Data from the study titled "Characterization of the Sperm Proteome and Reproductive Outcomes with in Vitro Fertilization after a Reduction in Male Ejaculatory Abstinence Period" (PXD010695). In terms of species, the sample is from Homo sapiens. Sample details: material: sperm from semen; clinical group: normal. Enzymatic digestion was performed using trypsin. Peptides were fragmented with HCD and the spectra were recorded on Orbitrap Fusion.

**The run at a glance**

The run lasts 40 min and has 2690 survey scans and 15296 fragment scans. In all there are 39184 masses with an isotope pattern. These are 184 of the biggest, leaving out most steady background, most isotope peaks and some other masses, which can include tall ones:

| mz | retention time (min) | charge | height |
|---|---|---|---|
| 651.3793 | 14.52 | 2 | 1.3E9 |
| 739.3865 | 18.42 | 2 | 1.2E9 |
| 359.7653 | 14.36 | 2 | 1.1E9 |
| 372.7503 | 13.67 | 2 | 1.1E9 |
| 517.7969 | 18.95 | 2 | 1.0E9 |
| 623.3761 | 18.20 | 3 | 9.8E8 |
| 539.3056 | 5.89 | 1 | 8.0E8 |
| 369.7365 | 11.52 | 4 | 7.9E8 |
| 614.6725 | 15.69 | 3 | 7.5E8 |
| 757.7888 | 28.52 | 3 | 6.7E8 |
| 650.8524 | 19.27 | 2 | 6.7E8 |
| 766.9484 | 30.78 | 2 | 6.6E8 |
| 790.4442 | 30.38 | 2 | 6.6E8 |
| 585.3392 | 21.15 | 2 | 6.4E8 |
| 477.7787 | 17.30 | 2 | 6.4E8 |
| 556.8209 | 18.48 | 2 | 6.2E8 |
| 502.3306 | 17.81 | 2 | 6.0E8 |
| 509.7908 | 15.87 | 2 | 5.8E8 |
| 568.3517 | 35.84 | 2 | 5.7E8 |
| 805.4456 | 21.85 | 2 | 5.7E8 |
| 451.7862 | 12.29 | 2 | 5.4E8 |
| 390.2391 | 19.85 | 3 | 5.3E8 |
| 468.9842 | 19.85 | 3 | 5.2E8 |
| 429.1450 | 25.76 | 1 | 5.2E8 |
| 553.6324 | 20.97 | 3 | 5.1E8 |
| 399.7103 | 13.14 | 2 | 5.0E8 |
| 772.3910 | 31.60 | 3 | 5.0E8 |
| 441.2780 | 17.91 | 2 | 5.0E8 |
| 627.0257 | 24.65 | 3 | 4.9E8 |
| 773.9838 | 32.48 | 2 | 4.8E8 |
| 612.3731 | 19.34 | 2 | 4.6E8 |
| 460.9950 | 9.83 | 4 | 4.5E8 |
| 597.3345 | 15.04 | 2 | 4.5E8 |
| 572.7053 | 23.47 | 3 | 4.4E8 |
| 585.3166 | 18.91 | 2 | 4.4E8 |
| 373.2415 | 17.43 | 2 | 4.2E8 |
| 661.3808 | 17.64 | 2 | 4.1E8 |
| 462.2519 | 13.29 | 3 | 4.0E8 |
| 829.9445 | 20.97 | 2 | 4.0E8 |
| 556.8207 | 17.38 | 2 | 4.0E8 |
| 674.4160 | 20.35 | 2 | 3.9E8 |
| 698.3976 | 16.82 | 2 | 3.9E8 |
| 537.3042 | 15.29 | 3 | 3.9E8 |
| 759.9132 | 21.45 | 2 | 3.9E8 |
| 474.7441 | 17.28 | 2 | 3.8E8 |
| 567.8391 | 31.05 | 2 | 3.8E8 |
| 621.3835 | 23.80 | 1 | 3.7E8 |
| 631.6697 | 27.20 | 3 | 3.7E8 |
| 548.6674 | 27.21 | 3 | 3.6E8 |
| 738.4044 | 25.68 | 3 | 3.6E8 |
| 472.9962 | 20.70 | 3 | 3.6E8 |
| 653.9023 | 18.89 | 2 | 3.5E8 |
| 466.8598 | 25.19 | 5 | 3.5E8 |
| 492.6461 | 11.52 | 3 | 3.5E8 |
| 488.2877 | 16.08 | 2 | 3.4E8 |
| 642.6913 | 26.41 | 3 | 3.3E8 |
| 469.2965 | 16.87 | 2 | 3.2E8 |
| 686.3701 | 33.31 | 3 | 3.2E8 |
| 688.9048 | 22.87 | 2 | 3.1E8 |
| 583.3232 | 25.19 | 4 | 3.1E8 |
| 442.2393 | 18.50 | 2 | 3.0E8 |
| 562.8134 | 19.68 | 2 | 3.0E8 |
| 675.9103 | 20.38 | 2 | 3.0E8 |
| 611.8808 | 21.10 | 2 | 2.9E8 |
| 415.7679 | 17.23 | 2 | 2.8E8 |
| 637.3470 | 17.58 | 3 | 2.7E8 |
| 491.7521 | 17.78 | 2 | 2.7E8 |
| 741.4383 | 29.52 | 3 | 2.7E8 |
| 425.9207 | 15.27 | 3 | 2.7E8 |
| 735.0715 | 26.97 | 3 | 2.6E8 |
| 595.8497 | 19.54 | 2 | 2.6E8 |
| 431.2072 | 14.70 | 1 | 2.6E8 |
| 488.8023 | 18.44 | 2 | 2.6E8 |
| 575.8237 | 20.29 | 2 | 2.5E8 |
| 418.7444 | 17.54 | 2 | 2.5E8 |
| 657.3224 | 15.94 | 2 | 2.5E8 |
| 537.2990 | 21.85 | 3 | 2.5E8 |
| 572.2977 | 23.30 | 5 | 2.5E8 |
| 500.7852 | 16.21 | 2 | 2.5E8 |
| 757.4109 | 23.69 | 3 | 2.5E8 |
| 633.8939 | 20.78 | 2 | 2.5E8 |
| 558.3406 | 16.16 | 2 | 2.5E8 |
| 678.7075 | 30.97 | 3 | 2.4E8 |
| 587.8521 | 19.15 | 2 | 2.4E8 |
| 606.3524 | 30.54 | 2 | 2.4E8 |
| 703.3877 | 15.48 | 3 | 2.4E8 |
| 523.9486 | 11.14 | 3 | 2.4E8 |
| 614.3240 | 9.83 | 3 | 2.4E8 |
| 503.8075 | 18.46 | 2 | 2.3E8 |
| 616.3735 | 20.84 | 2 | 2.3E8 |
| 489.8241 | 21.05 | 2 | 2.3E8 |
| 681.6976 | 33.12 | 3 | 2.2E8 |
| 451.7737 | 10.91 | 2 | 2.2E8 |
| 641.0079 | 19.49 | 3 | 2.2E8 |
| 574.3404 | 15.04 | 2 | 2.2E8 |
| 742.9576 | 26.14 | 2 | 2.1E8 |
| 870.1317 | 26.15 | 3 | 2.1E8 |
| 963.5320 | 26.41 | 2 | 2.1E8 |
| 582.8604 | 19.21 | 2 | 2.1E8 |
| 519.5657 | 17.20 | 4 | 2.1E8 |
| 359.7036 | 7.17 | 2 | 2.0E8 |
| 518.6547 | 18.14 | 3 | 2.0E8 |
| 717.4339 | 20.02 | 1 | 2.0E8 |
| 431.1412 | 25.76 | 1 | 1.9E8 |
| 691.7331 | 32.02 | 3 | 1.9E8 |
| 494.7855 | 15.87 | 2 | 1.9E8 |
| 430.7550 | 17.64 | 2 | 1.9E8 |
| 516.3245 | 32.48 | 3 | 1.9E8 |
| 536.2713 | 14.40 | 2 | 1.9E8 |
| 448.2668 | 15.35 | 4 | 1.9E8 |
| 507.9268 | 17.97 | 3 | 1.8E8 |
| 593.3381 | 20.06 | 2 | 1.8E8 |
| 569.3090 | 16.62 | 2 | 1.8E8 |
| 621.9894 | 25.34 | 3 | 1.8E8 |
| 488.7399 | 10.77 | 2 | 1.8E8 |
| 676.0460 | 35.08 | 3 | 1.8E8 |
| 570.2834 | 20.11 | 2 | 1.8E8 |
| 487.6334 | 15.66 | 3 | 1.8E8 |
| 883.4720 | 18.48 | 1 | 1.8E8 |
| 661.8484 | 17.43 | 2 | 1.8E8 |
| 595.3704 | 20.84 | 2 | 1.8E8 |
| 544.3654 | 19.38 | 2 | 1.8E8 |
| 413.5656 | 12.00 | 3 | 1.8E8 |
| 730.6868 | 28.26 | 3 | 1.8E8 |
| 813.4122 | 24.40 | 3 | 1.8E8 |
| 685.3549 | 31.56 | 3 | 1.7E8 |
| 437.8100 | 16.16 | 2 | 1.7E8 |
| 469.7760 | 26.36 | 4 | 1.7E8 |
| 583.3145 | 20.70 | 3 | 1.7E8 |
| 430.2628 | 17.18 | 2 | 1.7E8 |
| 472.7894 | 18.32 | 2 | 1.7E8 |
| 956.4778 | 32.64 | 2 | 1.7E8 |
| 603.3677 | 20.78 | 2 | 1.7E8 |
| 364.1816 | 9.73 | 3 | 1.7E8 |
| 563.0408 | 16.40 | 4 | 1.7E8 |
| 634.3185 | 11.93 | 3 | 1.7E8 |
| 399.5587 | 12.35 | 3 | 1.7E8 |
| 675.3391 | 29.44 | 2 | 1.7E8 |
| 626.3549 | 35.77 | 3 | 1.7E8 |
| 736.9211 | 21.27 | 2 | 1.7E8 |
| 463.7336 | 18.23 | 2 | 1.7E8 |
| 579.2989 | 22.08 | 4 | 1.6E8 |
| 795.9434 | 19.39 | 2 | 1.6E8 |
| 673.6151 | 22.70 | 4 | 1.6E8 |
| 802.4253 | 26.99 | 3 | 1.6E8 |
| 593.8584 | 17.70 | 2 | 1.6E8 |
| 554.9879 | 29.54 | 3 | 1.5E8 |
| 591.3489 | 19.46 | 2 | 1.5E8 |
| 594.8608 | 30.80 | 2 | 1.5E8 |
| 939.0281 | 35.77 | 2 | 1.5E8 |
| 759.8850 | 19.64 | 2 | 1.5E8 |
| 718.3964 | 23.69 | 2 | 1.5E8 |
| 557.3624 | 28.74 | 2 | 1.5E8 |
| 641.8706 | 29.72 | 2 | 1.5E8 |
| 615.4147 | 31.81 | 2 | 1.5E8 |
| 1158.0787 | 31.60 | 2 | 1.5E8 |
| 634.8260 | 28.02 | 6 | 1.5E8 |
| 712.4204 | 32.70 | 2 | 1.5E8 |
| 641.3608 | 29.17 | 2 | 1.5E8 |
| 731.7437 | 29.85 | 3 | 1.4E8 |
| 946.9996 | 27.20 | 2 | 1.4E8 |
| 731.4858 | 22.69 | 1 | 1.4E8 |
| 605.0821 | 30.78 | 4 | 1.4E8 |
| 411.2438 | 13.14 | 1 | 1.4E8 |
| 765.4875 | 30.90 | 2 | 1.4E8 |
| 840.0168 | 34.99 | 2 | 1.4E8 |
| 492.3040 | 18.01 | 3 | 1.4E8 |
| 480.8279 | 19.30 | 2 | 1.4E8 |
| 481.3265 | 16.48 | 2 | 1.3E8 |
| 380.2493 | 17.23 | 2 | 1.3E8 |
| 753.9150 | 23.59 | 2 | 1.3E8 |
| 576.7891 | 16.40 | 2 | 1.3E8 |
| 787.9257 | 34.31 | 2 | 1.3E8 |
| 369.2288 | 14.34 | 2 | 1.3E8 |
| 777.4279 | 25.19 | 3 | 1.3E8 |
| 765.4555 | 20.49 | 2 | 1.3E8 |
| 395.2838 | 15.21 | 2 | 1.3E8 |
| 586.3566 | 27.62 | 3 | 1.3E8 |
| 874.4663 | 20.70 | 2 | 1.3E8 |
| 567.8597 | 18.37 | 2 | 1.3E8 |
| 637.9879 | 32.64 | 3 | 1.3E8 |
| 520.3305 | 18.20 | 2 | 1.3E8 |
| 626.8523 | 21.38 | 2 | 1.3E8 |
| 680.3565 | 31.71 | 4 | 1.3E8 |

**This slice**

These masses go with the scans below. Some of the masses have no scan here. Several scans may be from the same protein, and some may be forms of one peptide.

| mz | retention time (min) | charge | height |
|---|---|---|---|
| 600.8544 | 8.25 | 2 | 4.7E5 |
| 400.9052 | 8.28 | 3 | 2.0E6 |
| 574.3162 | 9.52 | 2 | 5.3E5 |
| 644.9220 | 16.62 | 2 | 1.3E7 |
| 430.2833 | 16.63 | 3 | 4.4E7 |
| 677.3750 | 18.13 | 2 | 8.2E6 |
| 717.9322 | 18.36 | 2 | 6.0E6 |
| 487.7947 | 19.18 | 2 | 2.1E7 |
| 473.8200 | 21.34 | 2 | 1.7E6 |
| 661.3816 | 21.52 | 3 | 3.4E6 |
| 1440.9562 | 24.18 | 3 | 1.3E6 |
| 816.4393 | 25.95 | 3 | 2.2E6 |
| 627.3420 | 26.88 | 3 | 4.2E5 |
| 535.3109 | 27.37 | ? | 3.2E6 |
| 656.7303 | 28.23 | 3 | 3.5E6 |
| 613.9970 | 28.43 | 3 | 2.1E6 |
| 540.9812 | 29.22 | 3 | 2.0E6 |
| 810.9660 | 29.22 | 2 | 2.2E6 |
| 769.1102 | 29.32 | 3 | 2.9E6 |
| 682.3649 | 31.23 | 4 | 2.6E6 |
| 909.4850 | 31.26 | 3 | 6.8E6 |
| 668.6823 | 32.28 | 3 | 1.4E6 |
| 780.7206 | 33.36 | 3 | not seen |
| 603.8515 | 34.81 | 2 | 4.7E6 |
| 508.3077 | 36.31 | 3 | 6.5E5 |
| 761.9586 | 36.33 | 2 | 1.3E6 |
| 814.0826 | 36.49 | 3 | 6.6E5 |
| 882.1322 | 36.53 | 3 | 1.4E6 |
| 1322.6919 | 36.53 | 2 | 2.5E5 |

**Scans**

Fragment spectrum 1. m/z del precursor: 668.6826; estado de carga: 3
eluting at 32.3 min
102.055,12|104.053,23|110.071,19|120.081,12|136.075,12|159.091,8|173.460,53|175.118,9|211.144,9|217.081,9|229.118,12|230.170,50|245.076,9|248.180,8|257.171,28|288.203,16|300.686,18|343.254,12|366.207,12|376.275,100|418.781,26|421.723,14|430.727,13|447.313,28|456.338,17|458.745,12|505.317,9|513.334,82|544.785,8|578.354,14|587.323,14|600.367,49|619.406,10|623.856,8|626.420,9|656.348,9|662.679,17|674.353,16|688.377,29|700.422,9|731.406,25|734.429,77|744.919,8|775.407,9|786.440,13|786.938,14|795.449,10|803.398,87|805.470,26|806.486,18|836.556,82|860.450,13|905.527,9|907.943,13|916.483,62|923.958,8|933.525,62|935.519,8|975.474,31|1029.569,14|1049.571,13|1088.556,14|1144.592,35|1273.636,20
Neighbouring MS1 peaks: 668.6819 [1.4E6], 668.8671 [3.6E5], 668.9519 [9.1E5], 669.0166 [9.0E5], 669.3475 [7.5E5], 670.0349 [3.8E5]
Candidates, best first:
* (tmt)-EEVSEILDEMSHK(tmt) (prob. 99%)
From: Dihydroxyacetone phosphate acyltransferase (GNPAT, O15228)
Peak labels:
immonium E: 102.055
immonium M: 104.053
immonium H: 110.071
SE internal: 217.081
EV internal: 229.118
tag ion: 230.170
DE internal: 245.076
y2++: 257.171
y3++: 300.686
y4++: 366.207
y1+: 376.275
y5-H2O++: 421.723
y5++: 430.727
y2+: 513.334
y7++: 544.785
b3+: 587.323
y3+: 600.367
b4-H2O+: 656.348
p-H2O+++: 662.679
b4+: 674.353
y4+: 731.406
a5+: 775.407
b5+: 803.398
y5+: 860.450
b6+: 916.483
y6+: 975.474
b7+: 1029.569
y7+: 1088.556
b8+: 1144.592
b9+: 1273.636
Likely also present: (tmt)-ILYDAQMAASEEGNIPLIHK(tmt) [z=4] - b2+ 456.338, y3+ 626.420, b4+ 734.429, b5+ 805.470, y5+ 836.556, b6+ 933.525

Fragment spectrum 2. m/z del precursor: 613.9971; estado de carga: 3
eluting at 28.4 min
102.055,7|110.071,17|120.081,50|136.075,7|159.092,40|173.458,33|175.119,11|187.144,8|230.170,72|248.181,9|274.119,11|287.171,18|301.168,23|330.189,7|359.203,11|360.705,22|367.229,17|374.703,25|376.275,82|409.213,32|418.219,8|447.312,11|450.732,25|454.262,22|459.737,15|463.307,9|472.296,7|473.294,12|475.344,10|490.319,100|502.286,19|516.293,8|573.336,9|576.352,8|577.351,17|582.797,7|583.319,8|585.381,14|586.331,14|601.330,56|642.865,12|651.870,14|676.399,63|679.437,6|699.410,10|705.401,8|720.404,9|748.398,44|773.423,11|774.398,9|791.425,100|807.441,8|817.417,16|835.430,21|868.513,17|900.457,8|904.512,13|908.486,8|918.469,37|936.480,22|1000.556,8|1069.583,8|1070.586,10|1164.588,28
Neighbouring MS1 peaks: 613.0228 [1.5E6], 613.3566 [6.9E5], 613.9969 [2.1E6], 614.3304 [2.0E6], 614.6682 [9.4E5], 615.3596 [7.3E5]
Candidates, best first:
* (tmt)-HSFFSTIDWNK(tmt) (prob. 99%)
From: Ribosomal protein S6 kinase alpha-3 (RPS6KA3, P51812)
Peak labels:
immonium H: 110.071
immonium F: 120.081
immonium W: 159.092
tag ion: 230.170
b3++: 301.168
y3-NH3++: 330.189
b1+: 367.229
b4++: 374.703
y1+: 376.275
b5-H2O++: 409.213
b5++: 418.219
b2+: 454.262
b6-H2O++: 459.737
y2-NH3+: 473.294
y2+: 490.319
a3+: 573.336
b8++: 582.797
b3-H2O+: 583.319
b3+: 601.330
y3+: 676.399
a4+: 720.404
b4+: 748.398
y4-NH3+: 774.398
y4+: 791.425
a5+: 807.441
b5-H2O+: 817.417
b5+: 835.430
y5+: 904.512
a6+: 908.486
b6-H2O+: 918.469
b6+: 936.480
b8+: 1164.588

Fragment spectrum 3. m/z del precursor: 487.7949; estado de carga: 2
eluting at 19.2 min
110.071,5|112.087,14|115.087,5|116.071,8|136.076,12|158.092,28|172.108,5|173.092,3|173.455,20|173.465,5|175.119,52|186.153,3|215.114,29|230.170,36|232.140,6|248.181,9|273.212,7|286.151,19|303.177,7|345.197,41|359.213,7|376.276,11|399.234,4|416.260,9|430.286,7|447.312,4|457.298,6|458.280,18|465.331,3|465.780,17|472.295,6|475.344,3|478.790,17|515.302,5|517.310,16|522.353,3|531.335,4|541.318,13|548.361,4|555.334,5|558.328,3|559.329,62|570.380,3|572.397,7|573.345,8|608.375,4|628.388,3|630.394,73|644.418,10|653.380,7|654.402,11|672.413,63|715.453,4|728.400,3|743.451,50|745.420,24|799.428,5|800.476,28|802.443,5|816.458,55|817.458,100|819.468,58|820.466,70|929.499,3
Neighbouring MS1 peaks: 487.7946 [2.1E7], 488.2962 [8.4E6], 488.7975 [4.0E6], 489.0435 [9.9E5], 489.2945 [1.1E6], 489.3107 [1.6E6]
Candidates, best first:
* (tmt)-DLTLAGR (prob. 99%)
From: Aspartyl aminopeptidase (DNPEP, Q9ULA0)
Peak labels:
immonium R-NH3: 112.087
y1-NH3+: 158.092
y1+: 175.119
y2-NH3+: 215.114
tag ion: 230.170
y2+: 232.140
y3-NH3+: 286.151
y3+: 303.177
b1+: 345.197
y4-NH3+: 399.234
y4+: 416.260
a2+: 430.286
b2+: 458.280
p-H2O++: 478.790
y5+: 517.310
a3+: 531.335
b3-H2O+: 541.318
b3+: 559.329
y6+: 630.394
a4+: 644.418
b4-H2O+: 654.402
b4+: 672.413
a5+: 715.453
b5+: 743.451
b6+: 800.476

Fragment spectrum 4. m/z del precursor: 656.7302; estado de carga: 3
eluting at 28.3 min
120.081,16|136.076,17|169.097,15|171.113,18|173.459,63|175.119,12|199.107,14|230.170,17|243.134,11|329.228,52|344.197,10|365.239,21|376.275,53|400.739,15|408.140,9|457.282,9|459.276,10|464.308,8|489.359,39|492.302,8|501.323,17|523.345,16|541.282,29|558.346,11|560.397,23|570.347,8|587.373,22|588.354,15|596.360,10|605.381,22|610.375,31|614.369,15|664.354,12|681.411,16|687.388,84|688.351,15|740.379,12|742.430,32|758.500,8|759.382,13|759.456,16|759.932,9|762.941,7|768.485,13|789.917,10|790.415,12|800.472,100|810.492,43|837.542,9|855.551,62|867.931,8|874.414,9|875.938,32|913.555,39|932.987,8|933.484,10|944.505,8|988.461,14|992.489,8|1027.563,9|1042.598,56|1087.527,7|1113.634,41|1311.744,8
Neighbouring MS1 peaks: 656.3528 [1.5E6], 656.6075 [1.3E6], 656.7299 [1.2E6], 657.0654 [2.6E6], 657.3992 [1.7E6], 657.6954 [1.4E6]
Candidates, best first:
* (tmt)-TQVELLEAPTPALK(tmt) (prob. 99%)
From: Glycogen [starch] synthase, muscle (GYS1, P13807)
Peak labels:
AP internal: 169.097
PT-CO internal: 171.113
PT internal: 199.107
tag ion: 230.170
EL internal: 243.134
y4++: 329.228
y1+: 376.275
b2+: 459.276
y2+: 489.359
b3+: 558.346
y3+: 560.397
b4+: 687.388
y5+: 758.500
b5+: 800.472
y6-H2O+: 837.542
y6+: 855.551
b6+: 913.555
b7+: 1042.598
b8+: 1113.634
b10+: 1311.744

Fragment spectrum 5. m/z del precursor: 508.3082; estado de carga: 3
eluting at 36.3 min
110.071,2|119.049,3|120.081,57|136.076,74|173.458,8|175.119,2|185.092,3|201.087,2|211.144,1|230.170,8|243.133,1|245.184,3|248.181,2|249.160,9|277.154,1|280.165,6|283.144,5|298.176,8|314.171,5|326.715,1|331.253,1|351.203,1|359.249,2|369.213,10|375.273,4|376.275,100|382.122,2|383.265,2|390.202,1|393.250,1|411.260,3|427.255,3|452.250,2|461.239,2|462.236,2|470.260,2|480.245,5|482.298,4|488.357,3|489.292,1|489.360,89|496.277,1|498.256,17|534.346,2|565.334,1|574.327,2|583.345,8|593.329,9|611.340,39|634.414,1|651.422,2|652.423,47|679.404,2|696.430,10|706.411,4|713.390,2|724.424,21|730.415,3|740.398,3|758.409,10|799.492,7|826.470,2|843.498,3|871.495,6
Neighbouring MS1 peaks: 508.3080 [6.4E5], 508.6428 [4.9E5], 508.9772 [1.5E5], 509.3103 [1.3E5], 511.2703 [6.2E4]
Candidates, best first:
* IPSLAELFYLK(tmt) (prob. 99%)
From: Cilia- and flagella-associated protein 410 (CFAP410, O43822)
Peak labels:
immonium F: 120.081
immonium Y: 136.076
PS internal: 185.092
AE internal: 201.087
b2+: 211.144
tag ion: 230.170
EL internal: 243.133
y2++: 245.184
YL-CO internal: 249.160
YL internal: 277.154
b3-H2O+: 280.165
b3+: 298.176
LAE internal: 314.171
y3++: 326.715
y1-NH3+: 359.249
PSLA internal: 369.213
y1+: 376.275
a4+: 383.265
ELF internal: 390.202
b4-H2O+: 393.250
b4+: 411.260
LAEL internal: 427.255
AELF internal: 461.239
b5+: 482.298
y2+: 489.360
PSLAE internal: 498.256
a6+: 583.345
b6-H2O+: 593.329
b6+: 611.340
y3-H2O+: 634.414
y3+: 652.423
a7+: 696.430
b7-H2O+: 706.411
b7+: 724.424
y4+: 799.492
a8+: 843.498
b8+: 871.495

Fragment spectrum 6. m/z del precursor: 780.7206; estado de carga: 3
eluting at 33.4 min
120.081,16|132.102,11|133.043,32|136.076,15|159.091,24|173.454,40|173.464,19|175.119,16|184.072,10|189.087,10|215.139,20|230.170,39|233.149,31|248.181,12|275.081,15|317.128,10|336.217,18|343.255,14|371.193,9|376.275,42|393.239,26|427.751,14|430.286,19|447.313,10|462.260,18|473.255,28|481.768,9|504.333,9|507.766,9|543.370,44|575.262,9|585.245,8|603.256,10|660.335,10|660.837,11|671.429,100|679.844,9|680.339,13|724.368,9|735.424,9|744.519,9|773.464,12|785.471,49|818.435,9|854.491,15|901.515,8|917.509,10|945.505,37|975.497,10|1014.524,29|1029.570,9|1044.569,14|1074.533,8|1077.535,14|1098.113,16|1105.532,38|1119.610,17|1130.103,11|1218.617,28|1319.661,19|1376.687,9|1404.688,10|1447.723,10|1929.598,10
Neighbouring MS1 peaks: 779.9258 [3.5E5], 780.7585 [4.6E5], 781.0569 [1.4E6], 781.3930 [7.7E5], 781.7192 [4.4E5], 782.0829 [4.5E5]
Candidates, best first:
* (tmt)-LSLQNC(cam)C(cam)LTGAGC(cam)GVLSSTL (prob. 99%)
From: Ribonuclease inhibitor (RNH1, P13489)
Peak labels:
y1+: 132.102
immonium C(cam): 133.043
y2-H2O+: 215.139
tag ion: 230.170
y2+: 233.149
GC(cam)G internal: 275.081
C(cam)GV internal: 317.128
b1+: 343.255
b2+: 430.286
b3+: 543.370
b4+: 671.429
b5+: 785.471
a6+: 917.509
b6+: 945.505
a7+: 1077.535
b7+: 1105.532
b8+: 1218.617
b9+: 1319.661
b10+: 1376.687
b11+: 1447.723

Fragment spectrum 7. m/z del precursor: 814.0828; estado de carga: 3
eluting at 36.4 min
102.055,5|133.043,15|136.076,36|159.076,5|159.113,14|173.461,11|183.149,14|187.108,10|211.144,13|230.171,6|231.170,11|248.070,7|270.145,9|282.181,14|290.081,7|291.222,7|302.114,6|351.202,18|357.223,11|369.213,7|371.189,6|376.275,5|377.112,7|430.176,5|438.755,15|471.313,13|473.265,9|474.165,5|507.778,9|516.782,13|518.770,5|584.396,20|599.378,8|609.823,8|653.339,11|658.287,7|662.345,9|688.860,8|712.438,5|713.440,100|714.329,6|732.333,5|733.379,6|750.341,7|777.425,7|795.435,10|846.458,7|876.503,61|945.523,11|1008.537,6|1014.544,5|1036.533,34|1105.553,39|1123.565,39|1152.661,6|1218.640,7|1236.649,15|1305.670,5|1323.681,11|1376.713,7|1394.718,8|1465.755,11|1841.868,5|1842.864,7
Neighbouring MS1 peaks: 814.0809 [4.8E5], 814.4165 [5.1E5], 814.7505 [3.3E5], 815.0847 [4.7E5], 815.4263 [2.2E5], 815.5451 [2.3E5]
Candidates, best first:
* (tmt)-LQLEYC(cam)SLSAASC(cam)EPLASVL (prob. 99%)
From: Ribonuclease inhibitor (RNH1, P13489)
Peak labels:
immonium E: 102.055
immonium C(cam): 133.043
immonium Y: 136.076
SA internal: 159.076
SV-CO internal: 159.113
PL-CO internal: 183.149
SV internal: 187.108
PL internal: 211.144
tag ion: 230.171
y2+: 231.170
C(cam)S internal: 248.070
PLA internal: 282.181
C(cam)E internal: 290.081
PLAS internal: 369.213
SC(cam)E internal: 377.112
b2+: 471.313
SC(cam)EP internal: 474.165
b3+: 584.396
y6+: 599.378
b4+: 713.440
b5+: 876.503
a6+: 1008.537
b6+: 1036.533
b7-H2O+: 1105.553
b7+: 1123.565
b8-H2O+: 1218.640
b8+: 1236.649
b9-H2O+: 1305.670
b9+: 1323.681
b10-H2O+: 1376.713
b10+: 1394.718
b11+: 1465.755
b14+: 1841.868
b14+ iso1: 1842.864

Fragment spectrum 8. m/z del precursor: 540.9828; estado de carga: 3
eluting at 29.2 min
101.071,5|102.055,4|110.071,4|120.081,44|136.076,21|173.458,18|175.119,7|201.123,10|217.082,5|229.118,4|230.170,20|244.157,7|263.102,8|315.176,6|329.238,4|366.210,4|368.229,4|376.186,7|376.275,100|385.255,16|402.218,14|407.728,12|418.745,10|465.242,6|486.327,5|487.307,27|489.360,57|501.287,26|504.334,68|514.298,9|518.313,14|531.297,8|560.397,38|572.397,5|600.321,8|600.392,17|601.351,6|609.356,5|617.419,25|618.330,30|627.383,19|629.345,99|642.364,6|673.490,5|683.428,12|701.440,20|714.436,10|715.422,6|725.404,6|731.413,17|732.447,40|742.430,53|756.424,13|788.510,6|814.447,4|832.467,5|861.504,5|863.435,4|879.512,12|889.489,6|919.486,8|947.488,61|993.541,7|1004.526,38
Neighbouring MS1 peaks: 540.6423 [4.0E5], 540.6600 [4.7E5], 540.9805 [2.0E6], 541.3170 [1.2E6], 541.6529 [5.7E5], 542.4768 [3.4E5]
Candidates, best first:
* (tmt)-GDVQLFDLQK(tmt) (prob. 99%)
From: Cytoplasmic dynein 2 intermediate chain 2 (DYNC2I2, Q96EX3)
Peak labels:
immonium Q: 101.071
immonium F: 120.081
DL-CO internal: 201.123
DL internal: 229.118
tag ion: 230.170
y2-NH3++: 244.157
FD internal: 263.102
LFD internal: 376.186
y1+: 376.275
b2+: 402.218
y2-H2O+: 486.327
y2-NH3+: 487.307
b3+: 501.287
y2+: 504.334
y3-NH3+: 600.392
a4+: 601.351
y3+: 617.419
b4+: 629.345
y4-H2O+: 714.436
y4-NH3+: 715.422
b5-NH3+: 725.404
y4+: 732.447
b5+: 742.430
y5-H2O+: 861.504
y5+: 879.512
b6+: 889.489
b7+: 1004.526

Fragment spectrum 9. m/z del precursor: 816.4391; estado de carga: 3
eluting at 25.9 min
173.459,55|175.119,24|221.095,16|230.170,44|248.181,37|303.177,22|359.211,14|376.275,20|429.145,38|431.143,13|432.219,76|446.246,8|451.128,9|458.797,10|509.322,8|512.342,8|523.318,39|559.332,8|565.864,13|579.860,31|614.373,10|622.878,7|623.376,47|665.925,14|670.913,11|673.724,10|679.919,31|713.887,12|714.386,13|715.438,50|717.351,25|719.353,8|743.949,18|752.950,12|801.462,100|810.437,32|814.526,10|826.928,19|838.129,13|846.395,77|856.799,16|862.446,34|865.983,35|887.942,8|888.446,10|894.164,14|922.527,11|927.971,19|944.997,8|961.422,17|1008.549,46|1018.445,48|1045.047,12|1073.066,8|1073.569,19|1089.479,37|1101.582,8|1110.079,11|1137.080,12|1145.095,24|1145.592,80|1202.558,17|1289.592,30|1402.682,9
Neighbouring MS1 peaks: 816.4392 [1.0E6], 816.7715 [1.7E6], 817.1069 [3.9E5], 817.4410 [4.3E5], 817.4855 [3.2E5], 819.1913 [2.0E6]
Candidates, best first:
* (tmt)-ESLK(tmt)ELSLAGN(deam)ELGDEGAR (prob. 99%)
From: Ribonuclease inhibitor (RNH1, P13489)
Peak labels:
y1+: 175.119
tag ion: 230.170
y3+: 303.177
b1+: 359.211
y4+: 432.219
b2+: 446.246
b4++: 458.797
b5++: 523.318
b3+: 559.332
b6++: 579.860
b7-H2O++: 614.373
b7++: 623.376
b8-H2O++: 670.913
b8++: 679.919
b9++: 715.438
y7+: 717.351
b10++: 743.949
b11++: 801.462
p-H2O+++: 810.437
y8+: 846.395
b12++: 865.983
b13++: 922.527
y16++: 944.997
y9+: 961.422
b15++: 1008.549
y10+: 1018.445
y18++: 1045.047
b16++: 1073.066
b16++ iso1: 1073.569
y11+: 1089.479
b17++: 1101.582
y12+: 1202.558
y13+: 1289.592
y14+: 1402.682

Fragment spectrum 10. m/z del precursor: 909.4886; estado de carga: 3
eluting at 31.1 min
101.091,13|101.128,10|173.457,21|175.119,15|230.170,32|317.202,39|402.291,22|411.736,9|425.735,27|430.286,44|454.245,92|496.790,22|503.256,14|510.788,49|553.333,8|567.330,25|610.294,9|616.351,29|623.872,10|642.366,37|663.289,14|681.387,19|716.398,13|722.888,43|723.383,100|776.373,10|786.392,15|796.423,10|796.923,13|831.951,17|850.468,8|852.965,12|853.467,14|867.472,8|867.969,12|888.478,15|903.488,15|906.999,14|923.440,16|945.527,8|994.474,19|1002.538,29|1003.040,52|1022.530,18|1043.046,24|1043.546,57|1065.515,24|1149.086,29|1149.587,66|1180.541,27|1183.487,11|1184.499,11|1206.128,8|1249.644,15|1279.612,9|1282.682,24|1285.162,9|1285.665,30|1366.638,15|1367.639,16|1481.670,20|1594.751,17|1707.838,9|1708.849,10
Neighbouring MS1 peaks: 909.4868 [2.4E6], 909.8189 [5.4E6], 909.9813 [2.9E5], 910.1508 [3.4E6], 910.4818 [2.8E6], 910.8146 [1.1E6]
Candidates, best first:
* (tmt)-SIPDGSEK(tmt)GDFIALDLGGSSFR (prob. 90%)
From: Hexokinase-1 (HK1, P19367)
Peak labels:
y1+: 175.119
tag ion: 230.170
b1+: 317.202
a2+: 402.291
b2+: 430.286
y10-NH3++: 503.256
y6+: 610.294
b4+: 642.366
b10++: 722.888
y7+: 723.383
b11++: 796.423
b11++ iso1: 796.923
b12++: 852.965
b12++ iso1: 853.467
b13++: 888.478
p-H2O+++: 903.488
b15++: 1002.538
b15++ iso1: 1003.040
y10+: 1022.530
y18++: 1043.046
y18++ iso1: 1043.546
y20++: 1149.086
y20++ iso1: 1149.587
y12+: 1282.682

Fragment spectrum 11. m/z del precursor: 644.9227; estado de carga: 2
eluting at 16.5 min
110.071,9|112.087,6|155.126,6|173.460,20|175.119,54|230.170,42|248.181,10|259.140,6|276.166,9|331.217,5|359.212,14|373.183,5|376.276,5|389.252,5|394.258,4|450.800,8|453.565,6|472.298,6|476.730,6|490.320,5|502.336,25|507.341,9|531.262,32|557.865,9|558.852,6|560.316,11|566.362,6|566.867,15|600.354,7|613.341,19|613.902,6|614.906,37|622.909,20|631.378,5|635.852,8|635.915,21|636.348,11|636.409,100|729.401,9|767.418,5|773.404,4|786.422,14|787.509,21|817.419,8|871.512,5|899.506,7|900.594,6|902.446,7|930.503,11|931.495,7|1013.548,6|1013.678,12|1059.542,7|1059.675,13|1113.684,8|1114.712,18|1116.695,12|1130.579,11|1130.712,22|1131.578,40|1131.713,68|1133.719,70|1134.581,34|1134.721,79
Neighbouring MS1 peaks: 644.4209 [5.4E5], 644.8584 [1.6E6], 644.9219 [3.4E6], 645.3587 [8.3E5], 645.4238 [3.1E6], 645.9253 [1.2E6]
Candidates, best first:
* (tmt)-AK(tmt)EILTR (prob. 99%)
From: Hexokinase-1 (HK1, P19367) (or a close relative)
Peak labels:
immonium R-NH3: 112.087
y1+: 175.119
tag ion: 230.170
y2-NH3+: 259.140
y2+: 276.166
y3+: 389.252
b4++: 450.800
y4+: 502.336
b5++: 507.341
b6++: 557.865
y5+: 631.378
p-H2O++: 635.915
p-NH3++: 636.409
b3+: 787.509
b4+: 900.594
b5+: 1013.678

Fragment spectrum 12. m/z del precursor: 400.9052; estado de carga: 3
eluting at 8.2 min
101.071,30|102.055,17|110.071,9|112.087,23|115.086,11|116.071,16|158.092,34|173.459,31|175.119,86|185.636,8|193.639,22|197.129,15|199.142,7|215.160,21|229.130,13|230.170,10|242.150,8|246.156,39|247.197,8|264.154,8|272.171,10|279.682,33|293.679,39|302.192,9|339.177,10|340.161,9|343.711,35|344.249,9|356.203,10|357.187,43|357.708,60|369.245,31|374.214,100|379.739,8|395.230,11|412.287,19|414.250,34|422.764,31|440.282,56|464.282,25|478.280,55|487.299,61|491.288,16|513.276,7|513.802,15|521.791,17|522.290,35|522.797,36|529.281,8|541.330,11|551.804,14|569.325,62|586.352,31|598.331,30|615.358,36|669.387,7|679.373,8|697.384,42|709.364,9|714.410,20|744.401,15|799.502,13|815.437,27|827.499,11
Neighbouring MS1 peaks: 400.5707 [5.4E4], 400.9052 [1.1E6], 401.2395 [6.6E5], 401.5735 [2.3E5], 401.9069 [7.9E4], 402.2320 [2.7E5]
Candidates, best first:
* (tmt)-RAEQIQAR (prob. 99%)
From: Deoxyribose-phosphate aldolase (DERA, Q9Y315)
Peak labels:
immonium Q: 101.071
immonium E: 102.055
immonium R-NH3: 112.087
y1-NH3+: 158.092
y1+: 175.119
b1++: 193.639
y2-NH3+: 229.130
tag ion: 230.170
QI internal: 242.150
y2+: 246.156
b3++: 293.679
y3-H2O+: 356.203
y3-NH3+: 357.187
b4++: 357.708
y3+: 374.214
p-NH3+++: 395.230
b5++: 414.250
b2-NH3+: 440.282
b6++: 478.280
y4+: 487.299
b7++: 513.802
b3-NH3+: 569.325
b3+: 586.352
y5-NH3+: 598.331
y5+: 615.358
b4-NH3+: 697.384
b4+: 714.410
y6+: 744.401
a5+: 799.502
y7+: 815.437
b5+: 827.499

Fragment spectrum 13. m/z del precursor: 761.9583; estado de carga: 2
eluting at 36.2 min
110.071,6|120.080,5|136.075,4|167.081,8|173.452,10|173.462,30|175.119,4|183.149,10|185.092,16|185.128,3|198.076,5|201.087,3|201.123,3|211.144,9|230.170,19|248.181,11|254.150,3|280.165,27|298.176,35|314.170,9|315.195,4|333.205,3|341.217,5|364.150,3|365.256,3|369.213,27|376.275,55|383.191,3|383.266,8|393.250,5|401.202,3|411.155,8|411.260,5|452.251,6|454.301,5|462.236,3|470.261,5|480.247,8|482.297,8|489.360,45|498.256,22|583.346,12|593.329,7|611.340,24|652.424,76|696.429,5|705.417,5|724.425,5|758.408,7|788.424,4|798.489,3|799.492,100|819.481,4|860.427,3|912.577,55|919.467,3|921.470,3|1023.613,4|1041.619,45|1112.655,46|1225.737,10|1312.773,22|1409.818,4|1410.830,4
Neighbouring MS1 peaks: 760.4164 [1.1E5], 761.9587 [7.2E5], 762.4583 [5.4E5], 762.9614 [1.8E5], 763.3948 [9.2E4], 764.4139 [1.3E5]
Same neutral mass as scan 5, in a different charge state and at about the same time. The peaks in common include scan 5's b4+, b5+, b6+, b7+, y1+, y2+, y3+ and y4+.
Candidates, best first:
* IPSLAELFYLK(tmt) (prob. 99%)
From: Cilia- and flagella-associated protein 410 (CFAP410, O43822)
Peak labels:
immonium F: 120.080
immonium Y: 136.075
PS-H2O internal: 167.081
a2+: 183.149
PS internal: 185.092
LA internal: 185.128
AE internal: 201.087
SL internal: 201.123
b2+: 211.144
tag ion: 230.170
b3-H2O+: 280.165
b3+: 298.176
LAE internal: 314.170
PSLA internal: 369.213
y1+: 376.275
a4+: 383.266
b4-H2O+: 393.250
SLAE internal: 401.202
b4+: 411.260
a5+: 454.301
b5+: 482.297
y2+: 489.360
PSLAE internal: 498.256
a6+: 583.346
b6-H2O+: 593.329
b6+: 611.340
y3+: 652.424
a7+: 696.429
y10++: 705.417
b7+: 724.425
y4+: 799.492
y5+: 912.577
y6-H2O+: 1023.613
y6+: 1041.619
y7+: 1112.655
y8+: 1225.737
y9+: 1312.773
y10+: 1409.818
y10+ iso1: 1410.830

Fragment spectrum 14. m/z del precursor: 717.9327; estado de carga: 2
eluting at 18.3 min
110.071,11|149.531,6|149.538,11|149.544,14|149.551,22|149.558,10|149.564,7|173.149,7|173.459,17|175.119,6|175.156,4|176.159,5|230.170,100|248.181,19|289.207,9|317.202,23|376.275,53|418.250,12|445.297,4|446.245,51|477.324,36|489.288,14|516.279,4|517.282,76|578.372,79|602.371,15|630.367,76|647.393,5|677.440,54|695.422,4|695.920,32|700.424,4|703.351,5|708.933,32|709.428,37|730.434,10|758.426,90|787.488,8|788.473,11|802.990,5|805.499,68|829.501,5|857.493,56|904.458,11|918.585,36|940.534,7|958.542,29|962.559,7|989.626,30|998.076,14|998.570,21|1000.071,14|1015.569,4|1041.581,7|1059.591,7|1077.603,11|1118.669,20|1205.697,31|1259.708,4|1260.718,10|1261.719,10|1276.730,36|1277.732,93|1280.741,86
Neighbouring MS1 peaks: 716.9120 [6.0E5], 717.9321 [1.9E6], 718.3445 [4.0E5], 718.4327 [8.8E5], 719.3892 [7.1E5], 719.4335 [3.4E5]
Candidates, best first:
* (tmt)-SEAIQVTTK(tmt) (prob. 99%)
From: Dihydroxyacetone phosphate acyltransferase (GNPAT, O15228)
Peak labels:
tag ion: 230.170
a1+: 289.207
b1+: 317.202
y1+: 376.275
a2+: 418.250
b2+: 446.245
y2+: 477.324
a3+: 489.288
b3+: 517.282
y3+: 578.372
a4+: 602.371
b4+: 630.367
y4+: 677.440
p-H2O++: 708.933
a5+: 730.434
b5+: 758.426
y5-H2O+: 787.488
y5-NH3+: 788.473
y5+: 805.499
a6+: 829.501
b6+: 857.493
y6+: 918.585
b7-H2O+: 940.534
b7+: 958.542
y7+: 989.626
b8-H2O+: 1041.581
b8+: 1059.591
y8+: 1118.669

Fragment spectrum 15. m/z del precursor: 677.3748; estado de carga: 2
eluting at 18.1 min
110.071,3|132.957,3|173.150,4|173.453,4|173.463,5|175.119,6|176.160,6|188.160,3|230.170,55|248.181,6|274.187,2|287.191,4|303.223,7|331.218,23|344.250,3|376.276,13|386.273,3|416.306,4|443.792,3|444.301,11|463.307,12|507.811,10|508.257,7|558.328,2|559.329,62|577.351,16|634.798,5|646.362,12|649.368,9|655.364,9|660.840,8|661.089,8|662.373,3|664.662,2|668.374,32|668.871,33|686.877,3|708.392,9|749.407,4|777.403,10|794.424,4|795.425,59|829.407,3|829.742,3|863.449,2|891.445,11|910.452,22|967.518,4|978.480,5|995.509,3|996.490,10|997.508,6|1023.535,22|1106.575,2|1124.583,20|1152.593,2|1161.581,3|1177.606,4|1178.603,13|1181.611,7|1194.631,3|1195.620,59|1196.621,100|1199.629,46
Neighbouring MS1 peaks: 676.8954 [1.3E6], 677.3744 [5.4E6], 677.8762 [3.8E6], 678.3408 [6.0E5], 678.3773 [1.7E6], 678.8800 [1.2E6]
Candidates, best first:
* (tmt)-TLDSMNSK(tmt) (prob. 99%)
From: Glycogen [starch] synthase, muscle (GYS1, P13807)
Peak labels:
tag ion: 230.170
a1+: 303.223
b1+: 331.218
y1+: 376.276
a2+: 416.306
b2+: 444.301
y2+: 463.307
b3+: 559.329
y3+: 577.351
b4+: 646.362
p-H2O++: 668.374
p-H2O++ iso1: 668.871
y4+: 708.392
a5+: 749.407
b5+: 777.403
y5+: 795.425
a6+: 863.449
b6+: 891.445
y6+: 910.452
b7+: 978.480
y7+: 1023.535

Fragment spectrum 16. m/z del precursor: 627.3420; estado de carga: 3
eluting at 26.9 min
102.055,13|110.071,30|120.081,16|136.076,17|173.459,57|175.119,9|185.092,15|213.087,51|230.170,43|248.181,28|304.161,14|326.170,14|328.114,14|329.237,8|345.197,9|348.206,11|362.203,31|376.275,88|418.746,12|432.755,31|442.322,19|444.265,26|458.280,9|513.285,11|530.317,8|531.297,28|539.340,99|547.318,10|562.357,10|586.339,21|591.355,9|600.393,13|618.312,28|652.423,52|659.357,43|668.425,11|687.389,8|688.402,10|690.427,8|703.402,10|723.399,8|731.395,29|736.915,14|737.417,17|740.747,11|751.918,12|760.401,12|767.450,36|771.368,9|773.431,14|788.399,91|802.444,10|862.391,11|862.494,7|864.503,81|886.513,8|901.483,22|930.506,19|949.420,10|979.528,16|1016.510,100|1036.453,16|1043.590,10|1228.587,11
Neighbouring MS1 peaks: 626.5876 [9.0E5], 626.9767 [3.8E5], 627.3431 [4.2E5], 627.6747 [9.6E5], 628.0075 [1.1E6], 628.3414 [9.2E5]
Candidates, best first:
* (tmt)-DVSQELDPDLYK(tmt) (prob. 99%)
From: Islet cell autoantigen 1 (ICA1, Q05084)
Peak labels:
immonium E: 102.055
immonium Y: 136.076
DP-CO internal: 185.092
DP internal: 213.087
tag ion: 230.170
LDP internal: 326.170
DPD internal: 328.114
b1+: 345.197
y1+: 376.275
y5++: 432.755
b2+: 444.265
b3-H2O+: 513.285
b3+: 531.297
y2+: 539.340
y3+: 652.423
b4+: 659.357
a5+: 760.401
y4+: 767.450
b5-NH3+: 771.368
b5+: 788.399
y5+: 864.503
b6+: 901.483
y6+: 979.528
b7+: 1016.510
b9+: 1228.587

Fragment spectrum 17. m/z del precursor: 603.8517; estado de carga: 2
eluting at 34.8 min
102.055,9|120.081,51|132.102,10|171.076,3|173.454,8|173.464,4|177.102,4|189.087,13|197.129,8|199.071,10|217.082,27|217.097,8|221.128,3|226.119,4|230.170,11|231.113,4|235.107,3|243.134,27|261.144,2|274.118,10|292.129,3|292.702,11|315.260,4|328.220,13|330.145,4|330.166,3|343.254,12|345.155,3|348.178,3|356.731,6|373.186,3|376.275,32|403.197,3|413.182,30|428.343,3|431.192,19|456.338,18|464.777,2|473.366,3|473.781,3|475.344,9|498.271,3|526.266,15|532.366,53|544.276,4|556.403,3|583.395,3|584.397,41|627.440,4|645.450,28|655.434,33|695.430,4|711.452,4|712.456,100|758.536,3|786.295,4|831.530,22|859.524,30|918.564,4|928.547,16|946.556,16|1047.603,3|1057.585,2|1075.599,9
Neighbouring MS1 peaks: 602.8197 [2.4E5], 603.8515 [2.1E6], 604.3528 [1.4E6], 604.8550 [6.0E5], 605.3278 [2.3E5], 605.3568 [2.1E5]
Candidates, best first:
* (tmt)-LLQAGFSEL (prob. 99%)
From: Aspartyl aminopeptidase (DNPEP, Q9ULA0)
Peak labels:
immonium E: 102.055
immonium F: 120.081
y1+: 132.102
SE-CO internal: 189.087
SE-H2O internal: 199.071
SE internal: 217.082
FS-H2O internal: 217.097
tag ion: 230.170
FS internal: 235.107
y2-H2O+: 243.134
y2+: 261.144
GFS-H2O internal: 274.118
GFS internal: 292.129
a1+: 315.260
y3-H2O+: 330.166
b1+: 343.254
y3+: 348.178
a2+: 428.343
b2+: 456.338
a3+: 556.403
b3+: 584.397
a4+: 627.440
b4+: 655.434
b5-NH3+: 695.430
b5+: 712.456
a6+: 831.530
b6+: 859.524
a7+: 918.564
b7-H2O+: 928.547
b7+: 946.556
a8+: 1047.603
b8-H2O+: 1057.585
b8+: 1075.599

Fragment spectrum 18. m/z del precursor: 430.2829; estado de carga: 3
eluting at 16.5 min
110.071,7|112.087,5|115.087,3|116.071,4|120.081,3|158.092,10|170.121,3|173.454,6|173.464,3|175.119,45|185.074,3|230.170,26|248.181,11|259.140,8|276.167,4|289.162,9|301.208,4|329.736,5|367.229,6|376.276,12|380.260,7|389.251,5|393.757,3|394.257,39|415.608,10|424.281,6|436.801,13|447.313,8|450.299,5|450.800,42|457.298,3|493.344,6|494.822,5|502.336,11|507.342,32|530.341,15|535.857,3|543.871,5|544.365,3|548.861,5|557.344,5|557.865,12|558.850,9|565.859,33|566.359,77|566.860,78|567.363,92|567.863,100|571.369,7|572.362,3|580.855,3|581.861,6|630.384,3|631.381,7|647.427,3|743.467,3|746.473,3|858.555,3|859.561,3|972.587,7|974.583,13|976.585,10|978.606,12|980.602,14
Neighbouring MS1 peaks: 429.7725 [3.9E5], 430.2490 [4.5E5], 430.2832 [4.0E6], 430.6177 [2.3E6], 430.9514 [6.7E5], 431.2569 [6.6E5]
Same neutral mass as scan 11, at another charge and at about the same time. Shared peaks include scan 11's b4++, b5++, b6++, y1+, y2+, y3+, y4+ and y5+.
Candidates, best first:
* (tmt)-AK(tmt)EILTR (prob. 99%)
From: Hexokinase-1 (HK1, P19367) (or a close relative)
Peak labels:
immonium R-NH3: 112.087
y1-NH3+: 158.092
y1+: 175.119
tag ion: 230.170
y2-NH3+: 259.140
y2+: 276.167
b1+: 301.208
b2++: 329.736
y3+: 389.251
b3++: 394.257
p-H2O+++: 424.281
b4++: 450.800
y6++: 494.822
y4+: 502.336
b5++: 507.342
b6-H2O++: 548.861
b6++: 557.865
y5+: 631.381

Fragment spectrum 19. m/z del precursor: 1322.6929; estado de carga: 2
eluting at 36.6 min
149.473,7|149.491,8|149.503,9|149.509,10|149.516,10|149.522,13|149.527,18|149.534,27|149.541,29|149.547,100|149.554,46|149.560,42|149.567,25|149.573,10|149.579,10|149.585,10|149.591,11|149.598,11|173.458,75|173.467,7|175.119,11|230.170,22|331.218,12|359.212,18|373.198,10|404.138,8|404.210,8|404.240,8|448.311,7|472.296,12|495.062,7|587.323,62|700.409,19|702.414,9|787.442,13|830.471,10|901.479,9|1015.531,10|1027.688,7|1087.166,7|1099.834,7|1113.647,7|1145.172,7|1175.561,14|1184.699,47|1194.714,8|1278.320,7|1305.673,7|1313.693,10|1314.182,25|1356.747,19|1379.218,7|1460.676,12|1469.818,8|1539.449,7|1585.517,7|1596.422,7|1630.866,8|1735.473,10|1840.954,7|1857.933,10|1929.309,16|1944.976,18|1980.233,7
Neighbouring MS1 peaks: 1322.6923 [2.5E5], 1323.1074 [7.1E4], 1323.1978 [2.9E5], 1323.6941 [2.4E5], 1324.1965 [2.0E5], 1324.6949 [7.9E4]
Candidates, best first:
* (tmt)-ELDLSNNC(cam)LGDAGILQLVESVR (prob. 99%)
From: Ribonuclease inhibitor (RNH1, P13489)
Peak labels:
y1+: 175.119
tag ion: 230.170
a1+: 331.218
b1+: 359.212
b2+: 472.296
b3+: 587.323
b4+: 700.409
y6+: 702.414
b5+: 787.442
y7+: 830.471
b6+: 901.479
b7+: 1015.531
y10+: 1113.647
b8+: 1175.561
y11+: 1184.699
p-H2O++: 1313.693
p-NH3++: 1314.182
y13+: 1356.747
b11+: 1460.676
y14+: 1469.818
y17+: 1857.933
y18+: 1944.976

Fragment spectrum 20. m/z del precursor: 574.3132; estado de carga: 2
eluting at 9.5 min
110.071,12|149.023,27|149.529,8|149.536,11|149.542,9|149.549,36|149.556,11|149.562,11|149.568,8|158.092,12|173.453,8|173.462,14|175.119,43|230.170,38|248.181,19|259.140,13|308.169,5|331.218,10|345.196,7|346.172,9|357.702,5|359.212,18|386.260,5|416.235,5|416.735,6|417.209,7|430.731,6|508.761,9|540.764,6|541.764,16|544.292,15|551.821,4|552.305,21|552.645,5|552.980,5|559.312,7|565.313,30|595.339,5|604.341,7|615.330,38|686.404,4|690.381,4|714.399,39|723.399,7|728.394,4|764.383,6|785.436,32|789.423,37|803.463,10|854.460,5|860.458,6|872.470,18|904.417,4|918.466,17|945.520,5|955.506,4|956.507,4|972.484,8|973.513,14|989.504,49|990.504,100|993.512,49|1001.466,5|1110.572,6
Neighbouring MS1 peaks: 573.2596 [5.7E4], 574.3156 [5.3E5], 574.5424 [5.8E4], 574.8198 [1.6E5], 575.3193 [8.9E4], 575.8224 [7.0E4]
Candidates, best first:
* (tmt)-EGQAVASTR (prob. 90%)
From: EVI5-like protein (EVI5L, Q96CN4)
Peak labels:
y1-NH3+: 158.092
y1+: 175.119
tag ion: 230.170
y2-NH3+: 259.140
a1+: 331.218
y3-NH3+: 346.172
y7-H2O++: 357.702
b1+: 359.212
b2+: 416.235
y4-NH3+: 417.209
b3+: 544.292
p-H2O++: 565.313
y6+: 604.341
b4+: 615.330
a5+: 686.404
b5+: 714.399
b6+: 785.436
y8+: 789.423
b7-H2O+: 854.460
b7+: 872.470
a8+: 945.520
b8-H2O+: 955.506
b8-H2O+ iso1: 956.507
b8+: 973.513

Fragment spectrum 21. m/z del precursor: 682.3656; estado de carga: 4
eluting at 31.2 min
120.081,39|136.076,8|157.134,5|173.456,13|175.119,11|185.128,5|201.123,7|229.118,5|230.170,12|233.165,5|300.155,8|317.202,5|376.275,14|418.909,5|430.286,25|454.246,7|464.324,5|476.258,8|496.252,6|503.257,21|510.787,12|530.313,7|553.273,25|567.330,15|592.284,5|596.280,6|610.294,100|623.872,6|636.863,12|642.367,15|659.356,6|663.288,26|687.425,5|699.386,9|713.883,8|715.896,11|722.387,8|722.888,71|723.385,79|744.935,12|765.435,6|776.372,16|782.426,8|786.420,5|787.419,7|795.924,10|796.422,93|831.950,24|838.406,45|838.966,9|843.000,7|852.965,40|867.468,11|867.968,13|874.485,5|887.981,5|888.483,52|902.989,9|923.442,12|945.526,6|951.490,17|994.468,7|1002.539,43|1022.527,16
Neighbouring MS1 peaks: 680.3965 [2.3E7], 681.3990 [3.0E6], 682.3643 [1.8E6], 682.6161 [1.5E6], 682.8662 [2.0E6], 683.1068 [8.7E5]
Same neutral mass as scan 10, in a different charge state and at about the same time. The peaks in common include that scan's b11++, b12++, b13++, b15++, y1+, y6+, y7+ and y10+.
Candidates, best first:
* (tmt)-SIPDGSEK(tmt)GDFIALDLGGSSFR (prob. 99%)
From: Hexokinase-1 (HK1, P19367)
Peak labels:
immonium F: 120.081
IA-CO internal: 157.134
y1+: 175.119
IA internal: 185.128
LD-CO internal: 201.123
LD internal: 229.118
tag ion: 230.170
ALD internal: 300.155
b1+: 317.202
b2+: 430.286
y4+: 496.252
y10-NH3++: 503.257
K(tmt)GD internal: 530.313
y5+: 553.273
y6-H2O+: 592.284
y6+: 610.294
b8++: 636.863
b4+: 642.367
EK(tmt)GD internal: 659.356
b5+: 699.386
b10-H2O++: 713.883
b10++: 722.888
y7+: 723.385
b6+: 786.420
b11-H2O++: 787.419
b11++: 796.422
y8+: 838.406
b12++: 852.965
b13++: 888.483
y9+: 951.490
b15++: 1002.539
y10+: 1022.527

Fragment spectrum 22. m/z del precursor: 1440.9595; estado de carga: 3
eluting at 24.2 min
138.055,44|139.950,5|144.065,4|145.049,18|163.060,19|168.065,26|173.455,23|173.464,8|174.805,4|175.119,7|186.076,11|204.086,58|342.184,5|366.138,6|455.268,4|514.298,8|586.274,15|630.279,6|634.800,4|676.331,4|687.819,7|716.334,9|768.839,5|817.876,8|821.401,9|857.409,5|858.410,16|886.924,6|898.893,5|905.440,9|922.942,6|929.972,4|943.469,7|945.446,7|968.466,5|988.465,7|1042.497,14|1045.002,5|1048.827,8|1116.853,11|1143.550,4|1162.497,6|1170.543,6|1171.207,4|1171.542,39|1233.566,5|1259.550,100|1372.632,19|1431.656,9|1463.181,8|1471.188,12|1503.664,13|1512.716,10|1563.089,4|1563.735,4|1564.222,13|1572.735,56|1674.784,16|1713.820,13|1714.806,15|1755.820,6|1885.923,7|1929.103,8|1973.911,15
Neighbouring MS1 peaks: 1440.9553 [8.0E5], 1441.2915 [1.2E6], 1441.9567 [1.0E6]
Candidates, best first:
* (tmt)-N(HexNAc2Hex6)ETQHEPYPLMLPGC(cam)SPSC(cam)PLER as its M+1 isotope (prob. 90%)
From: Prostatic acid phosphatase (ACP3, P15309)
Peak labels:
HexNAc fragment oxonium: 138.055
HexNAc fragment oxonium: 144.065
HexNAc-2H2O oxonium: 168.065
y1+: 175.119
HexNAc-H2O oxonium: 186.076
HexNAc oxonium: 204.086
PLM internal: 342.184
HexHexNAc oxonium: 366.138
PLML internal: 455.268
y4+: 514.298
y11++: 630.279
b5-H2O+: 821.401
y15++: 857.409
y7+: 858.410
y8+: 945.446
b6+: 968.466
b16++: 1042.497
Y1+++: 1048.827
y10+: 1162.497
Y3+++: 1170.543
y11+: 1259.550
y12+: 1372.632
Y0++: 1471.188
y13+: 1503.664
Y1++: 1572.735
y15+: 1713.820
y17+: 1973.911

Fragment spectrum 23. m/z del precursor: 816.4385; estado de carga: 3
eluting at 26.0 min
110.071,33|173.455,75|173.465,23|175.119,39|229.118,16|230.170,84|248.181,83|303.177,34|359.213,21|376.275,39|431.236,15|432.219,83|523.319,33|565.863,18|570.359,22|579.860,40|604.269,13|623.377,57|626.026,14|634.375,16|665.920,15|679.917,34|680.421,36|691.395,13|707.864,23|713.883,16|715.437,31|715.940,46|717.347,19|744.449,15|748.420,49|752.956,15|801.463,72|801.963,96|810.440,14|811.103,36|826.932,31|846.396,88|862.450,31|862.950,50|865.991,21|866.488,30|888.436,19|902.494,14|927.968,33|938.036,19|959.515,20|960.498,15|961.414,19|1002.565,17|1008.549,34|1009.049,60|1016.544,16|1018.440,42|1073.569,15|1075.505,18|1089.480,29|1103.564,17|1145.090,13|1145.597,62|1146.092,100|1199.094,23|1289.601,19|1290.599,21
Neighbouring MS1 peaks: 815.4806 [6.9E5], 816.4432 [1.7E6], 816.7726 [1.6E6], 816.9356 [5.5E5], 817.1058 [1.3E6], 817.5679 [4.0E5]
Same precursor as scan 9 and at about the same time. Shared peaks include that scan's y3+, y4+, y7+, y8+, y9+, y10+, y11+ and y13+.
Candidates, best first:
* (tmt)-ESLK(tmt)ELSLAGN(deam)ELGDEGAR (prob. 99%)
From: Ribonuclease inhibitor (RNH1, P13489)
Peak labels:
y1+: 175.119
tag ion: 230.170
y3+: 303.177
b1+: 359.213
y4+: 432.219
b5++: 523.319
b6++: 579.860
y6+: 604.269
b7++: 623.377
b8++: 679.917
b8++ iso1: 680.421
b9++: 715.437
b9++ iso1: 715.940
y7+: 717.347
b11++: 801.463
b11++ iso1: 801.963
p-H2O+++: 810.440
y8+: 846.396
b12++: 865.991
b12++ iso1: 866.488
y9+: 961.414
b15++: 1008.549
b15++ iso1: 1009.049
y10+: 1018.440
y11+: 1089.480
y13+: 1289.601
y13+ iso1: 1290.599

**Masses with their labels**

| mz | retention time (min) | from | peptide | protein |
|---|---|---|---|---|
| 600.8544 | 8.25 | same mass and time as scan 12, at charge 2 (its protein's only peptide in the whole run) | (tmt)-RAEQIQAR | DERA (rests on one peptide) |
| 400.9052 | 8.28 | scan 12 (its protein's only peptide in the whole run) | (tmt)-RAEQIQAR | DERA (rests on one peptide) |
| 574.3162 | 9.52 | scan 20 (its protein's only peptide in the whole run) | (tmt)-EGQAVASTR | EVI5L (rests on one peptide) |
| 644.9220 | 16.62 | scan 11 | (tmt)-AK(tmt)EILTR | HK1 (or a close relative) |
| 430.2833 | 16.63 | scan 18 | (tmt)-AK(tmt)EILTR | HK1 (or a close relative) |
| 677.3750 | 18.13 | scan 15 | (tmt)-TLDSMNSK(tmt) | GYS1 |
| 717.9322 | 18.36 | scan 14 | (tmt)-SEAIQVTTK(tmt) | GNPAT |
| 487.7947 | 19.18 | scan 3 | (tmt)-DLTLAGR | DNPEP |
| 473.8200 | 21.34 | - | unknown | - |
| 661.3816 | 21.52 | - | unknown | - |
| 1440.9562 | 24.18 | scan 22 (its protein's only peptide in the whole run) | (tmt)-N(HexNAc2Hex6)ETQHEPYPLMLPGC(cam)SPSC(cam)PLER as its M+1 isotope | ACP3 (rests on one peptide) |
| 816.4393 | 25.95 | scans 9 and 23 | (tmt)-ESLK(tmt)ELSLAGN(deam)ELGDEGAR | RNH1 |
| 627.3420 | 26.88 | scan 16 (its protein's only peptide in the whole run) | (tmt)-DVSQELDPDLYK(tmt) | ICA1 (rests on one peptide) |
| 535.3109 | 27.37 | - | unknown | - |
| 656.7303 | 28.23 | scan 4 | (tmt)-TQVELLEAPTPALK(tmt) | GYS1 |
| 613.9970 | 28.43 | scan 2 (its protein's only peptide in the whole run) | (tmt)-HSFFSTIDWNK(tmt) | RPS6KA3 (rests on one peptide) |
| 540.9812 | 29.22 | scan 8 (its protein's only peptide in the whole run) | (tmt)-GDVQLFDLQK(tmt) | DYNC2I2 (rests on one peptide) |
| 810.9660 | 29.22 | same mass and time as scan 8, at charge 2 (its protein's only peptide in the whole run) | (tmt)-GDVQLFDLQK(tmt) | DYNC2I2 (rests on one peptide) |
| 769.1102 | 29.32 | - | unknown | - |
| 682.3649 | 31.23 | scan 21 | (tmt)-SIPDGSEK(tmt)GDFIALDLGGSSFR | HK1 |
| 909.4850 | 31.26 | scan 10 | (tmt)-SIPDGSEK(tmt)GDFIALDLGGSSFR | HK1 |
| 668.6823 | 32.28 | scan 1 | (tmt)-EEVSEILDEMSHK(tmt) | GNPAT |
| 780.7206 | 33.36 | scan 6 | (tmt)-LSLQNC(cam)C(cam)LTGAGC(cam)GVLSSTL | RNH1 |
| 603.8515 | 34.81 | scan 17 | (tmt)-LLQAGFSEL | DNPEP |
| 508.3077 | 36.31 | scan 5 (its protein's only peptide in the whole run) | IPSLAELFYLK(tmt) | CFAP410 (rests on one peptide) |
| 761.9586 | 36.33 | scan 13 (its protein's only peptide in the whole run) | IPSLAELFYLK(tmt) | CFAP410 (rests on one peptide) |
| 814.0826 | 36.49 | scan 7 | (tmt)-LQLEYC(cam)SLSAASC(cam)EPLASVL | RNH1 |
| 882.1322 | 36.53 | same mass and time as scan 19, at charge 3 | (tmt)-ELDLSNNC(cam)LGDAGILQLVESVR | RNH1 |
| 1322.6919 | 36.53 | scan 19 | (tmt)-ELDLSNNC(cam)LGDAGILQLVESVR | RNH1 |

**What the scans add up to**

- Scans 1 and 14: 2 peptides of Dihydroxyacetone phosphate acyltransferase (GNPAT, O15228). These scans cover residues 101-113 and 546-554 of its 680 residues.
- Scans 3 and 17: 2 peptides of Aspartyl aminopeptidase (DNPEP, Q9ULA0). These scans cover residues 52-60 and 143-149 of its 485 residues.
- Scans 4 and 15: 2 peptides of Glycogen [starch] synthase, muscle (GYS1, P13807). These scans cover residues 75-88 and 90-97 of its 737 residues.
- Scans 6, 7, 9, 19 and 23: 4 peptides of Ribonuclease inhibitor (RNH1, P13489). These scans cover residues 90-109, 147-166, 284-302 and 402-423 of its 461 residues.
- Scans 10, 11, 18 and 21: 2 peptides of Hexokinase-1 (HK1, P19367). These scans cover residues 70-91 and 352-358 of its 917 residues. 1 of the peptides could also come from a close relative.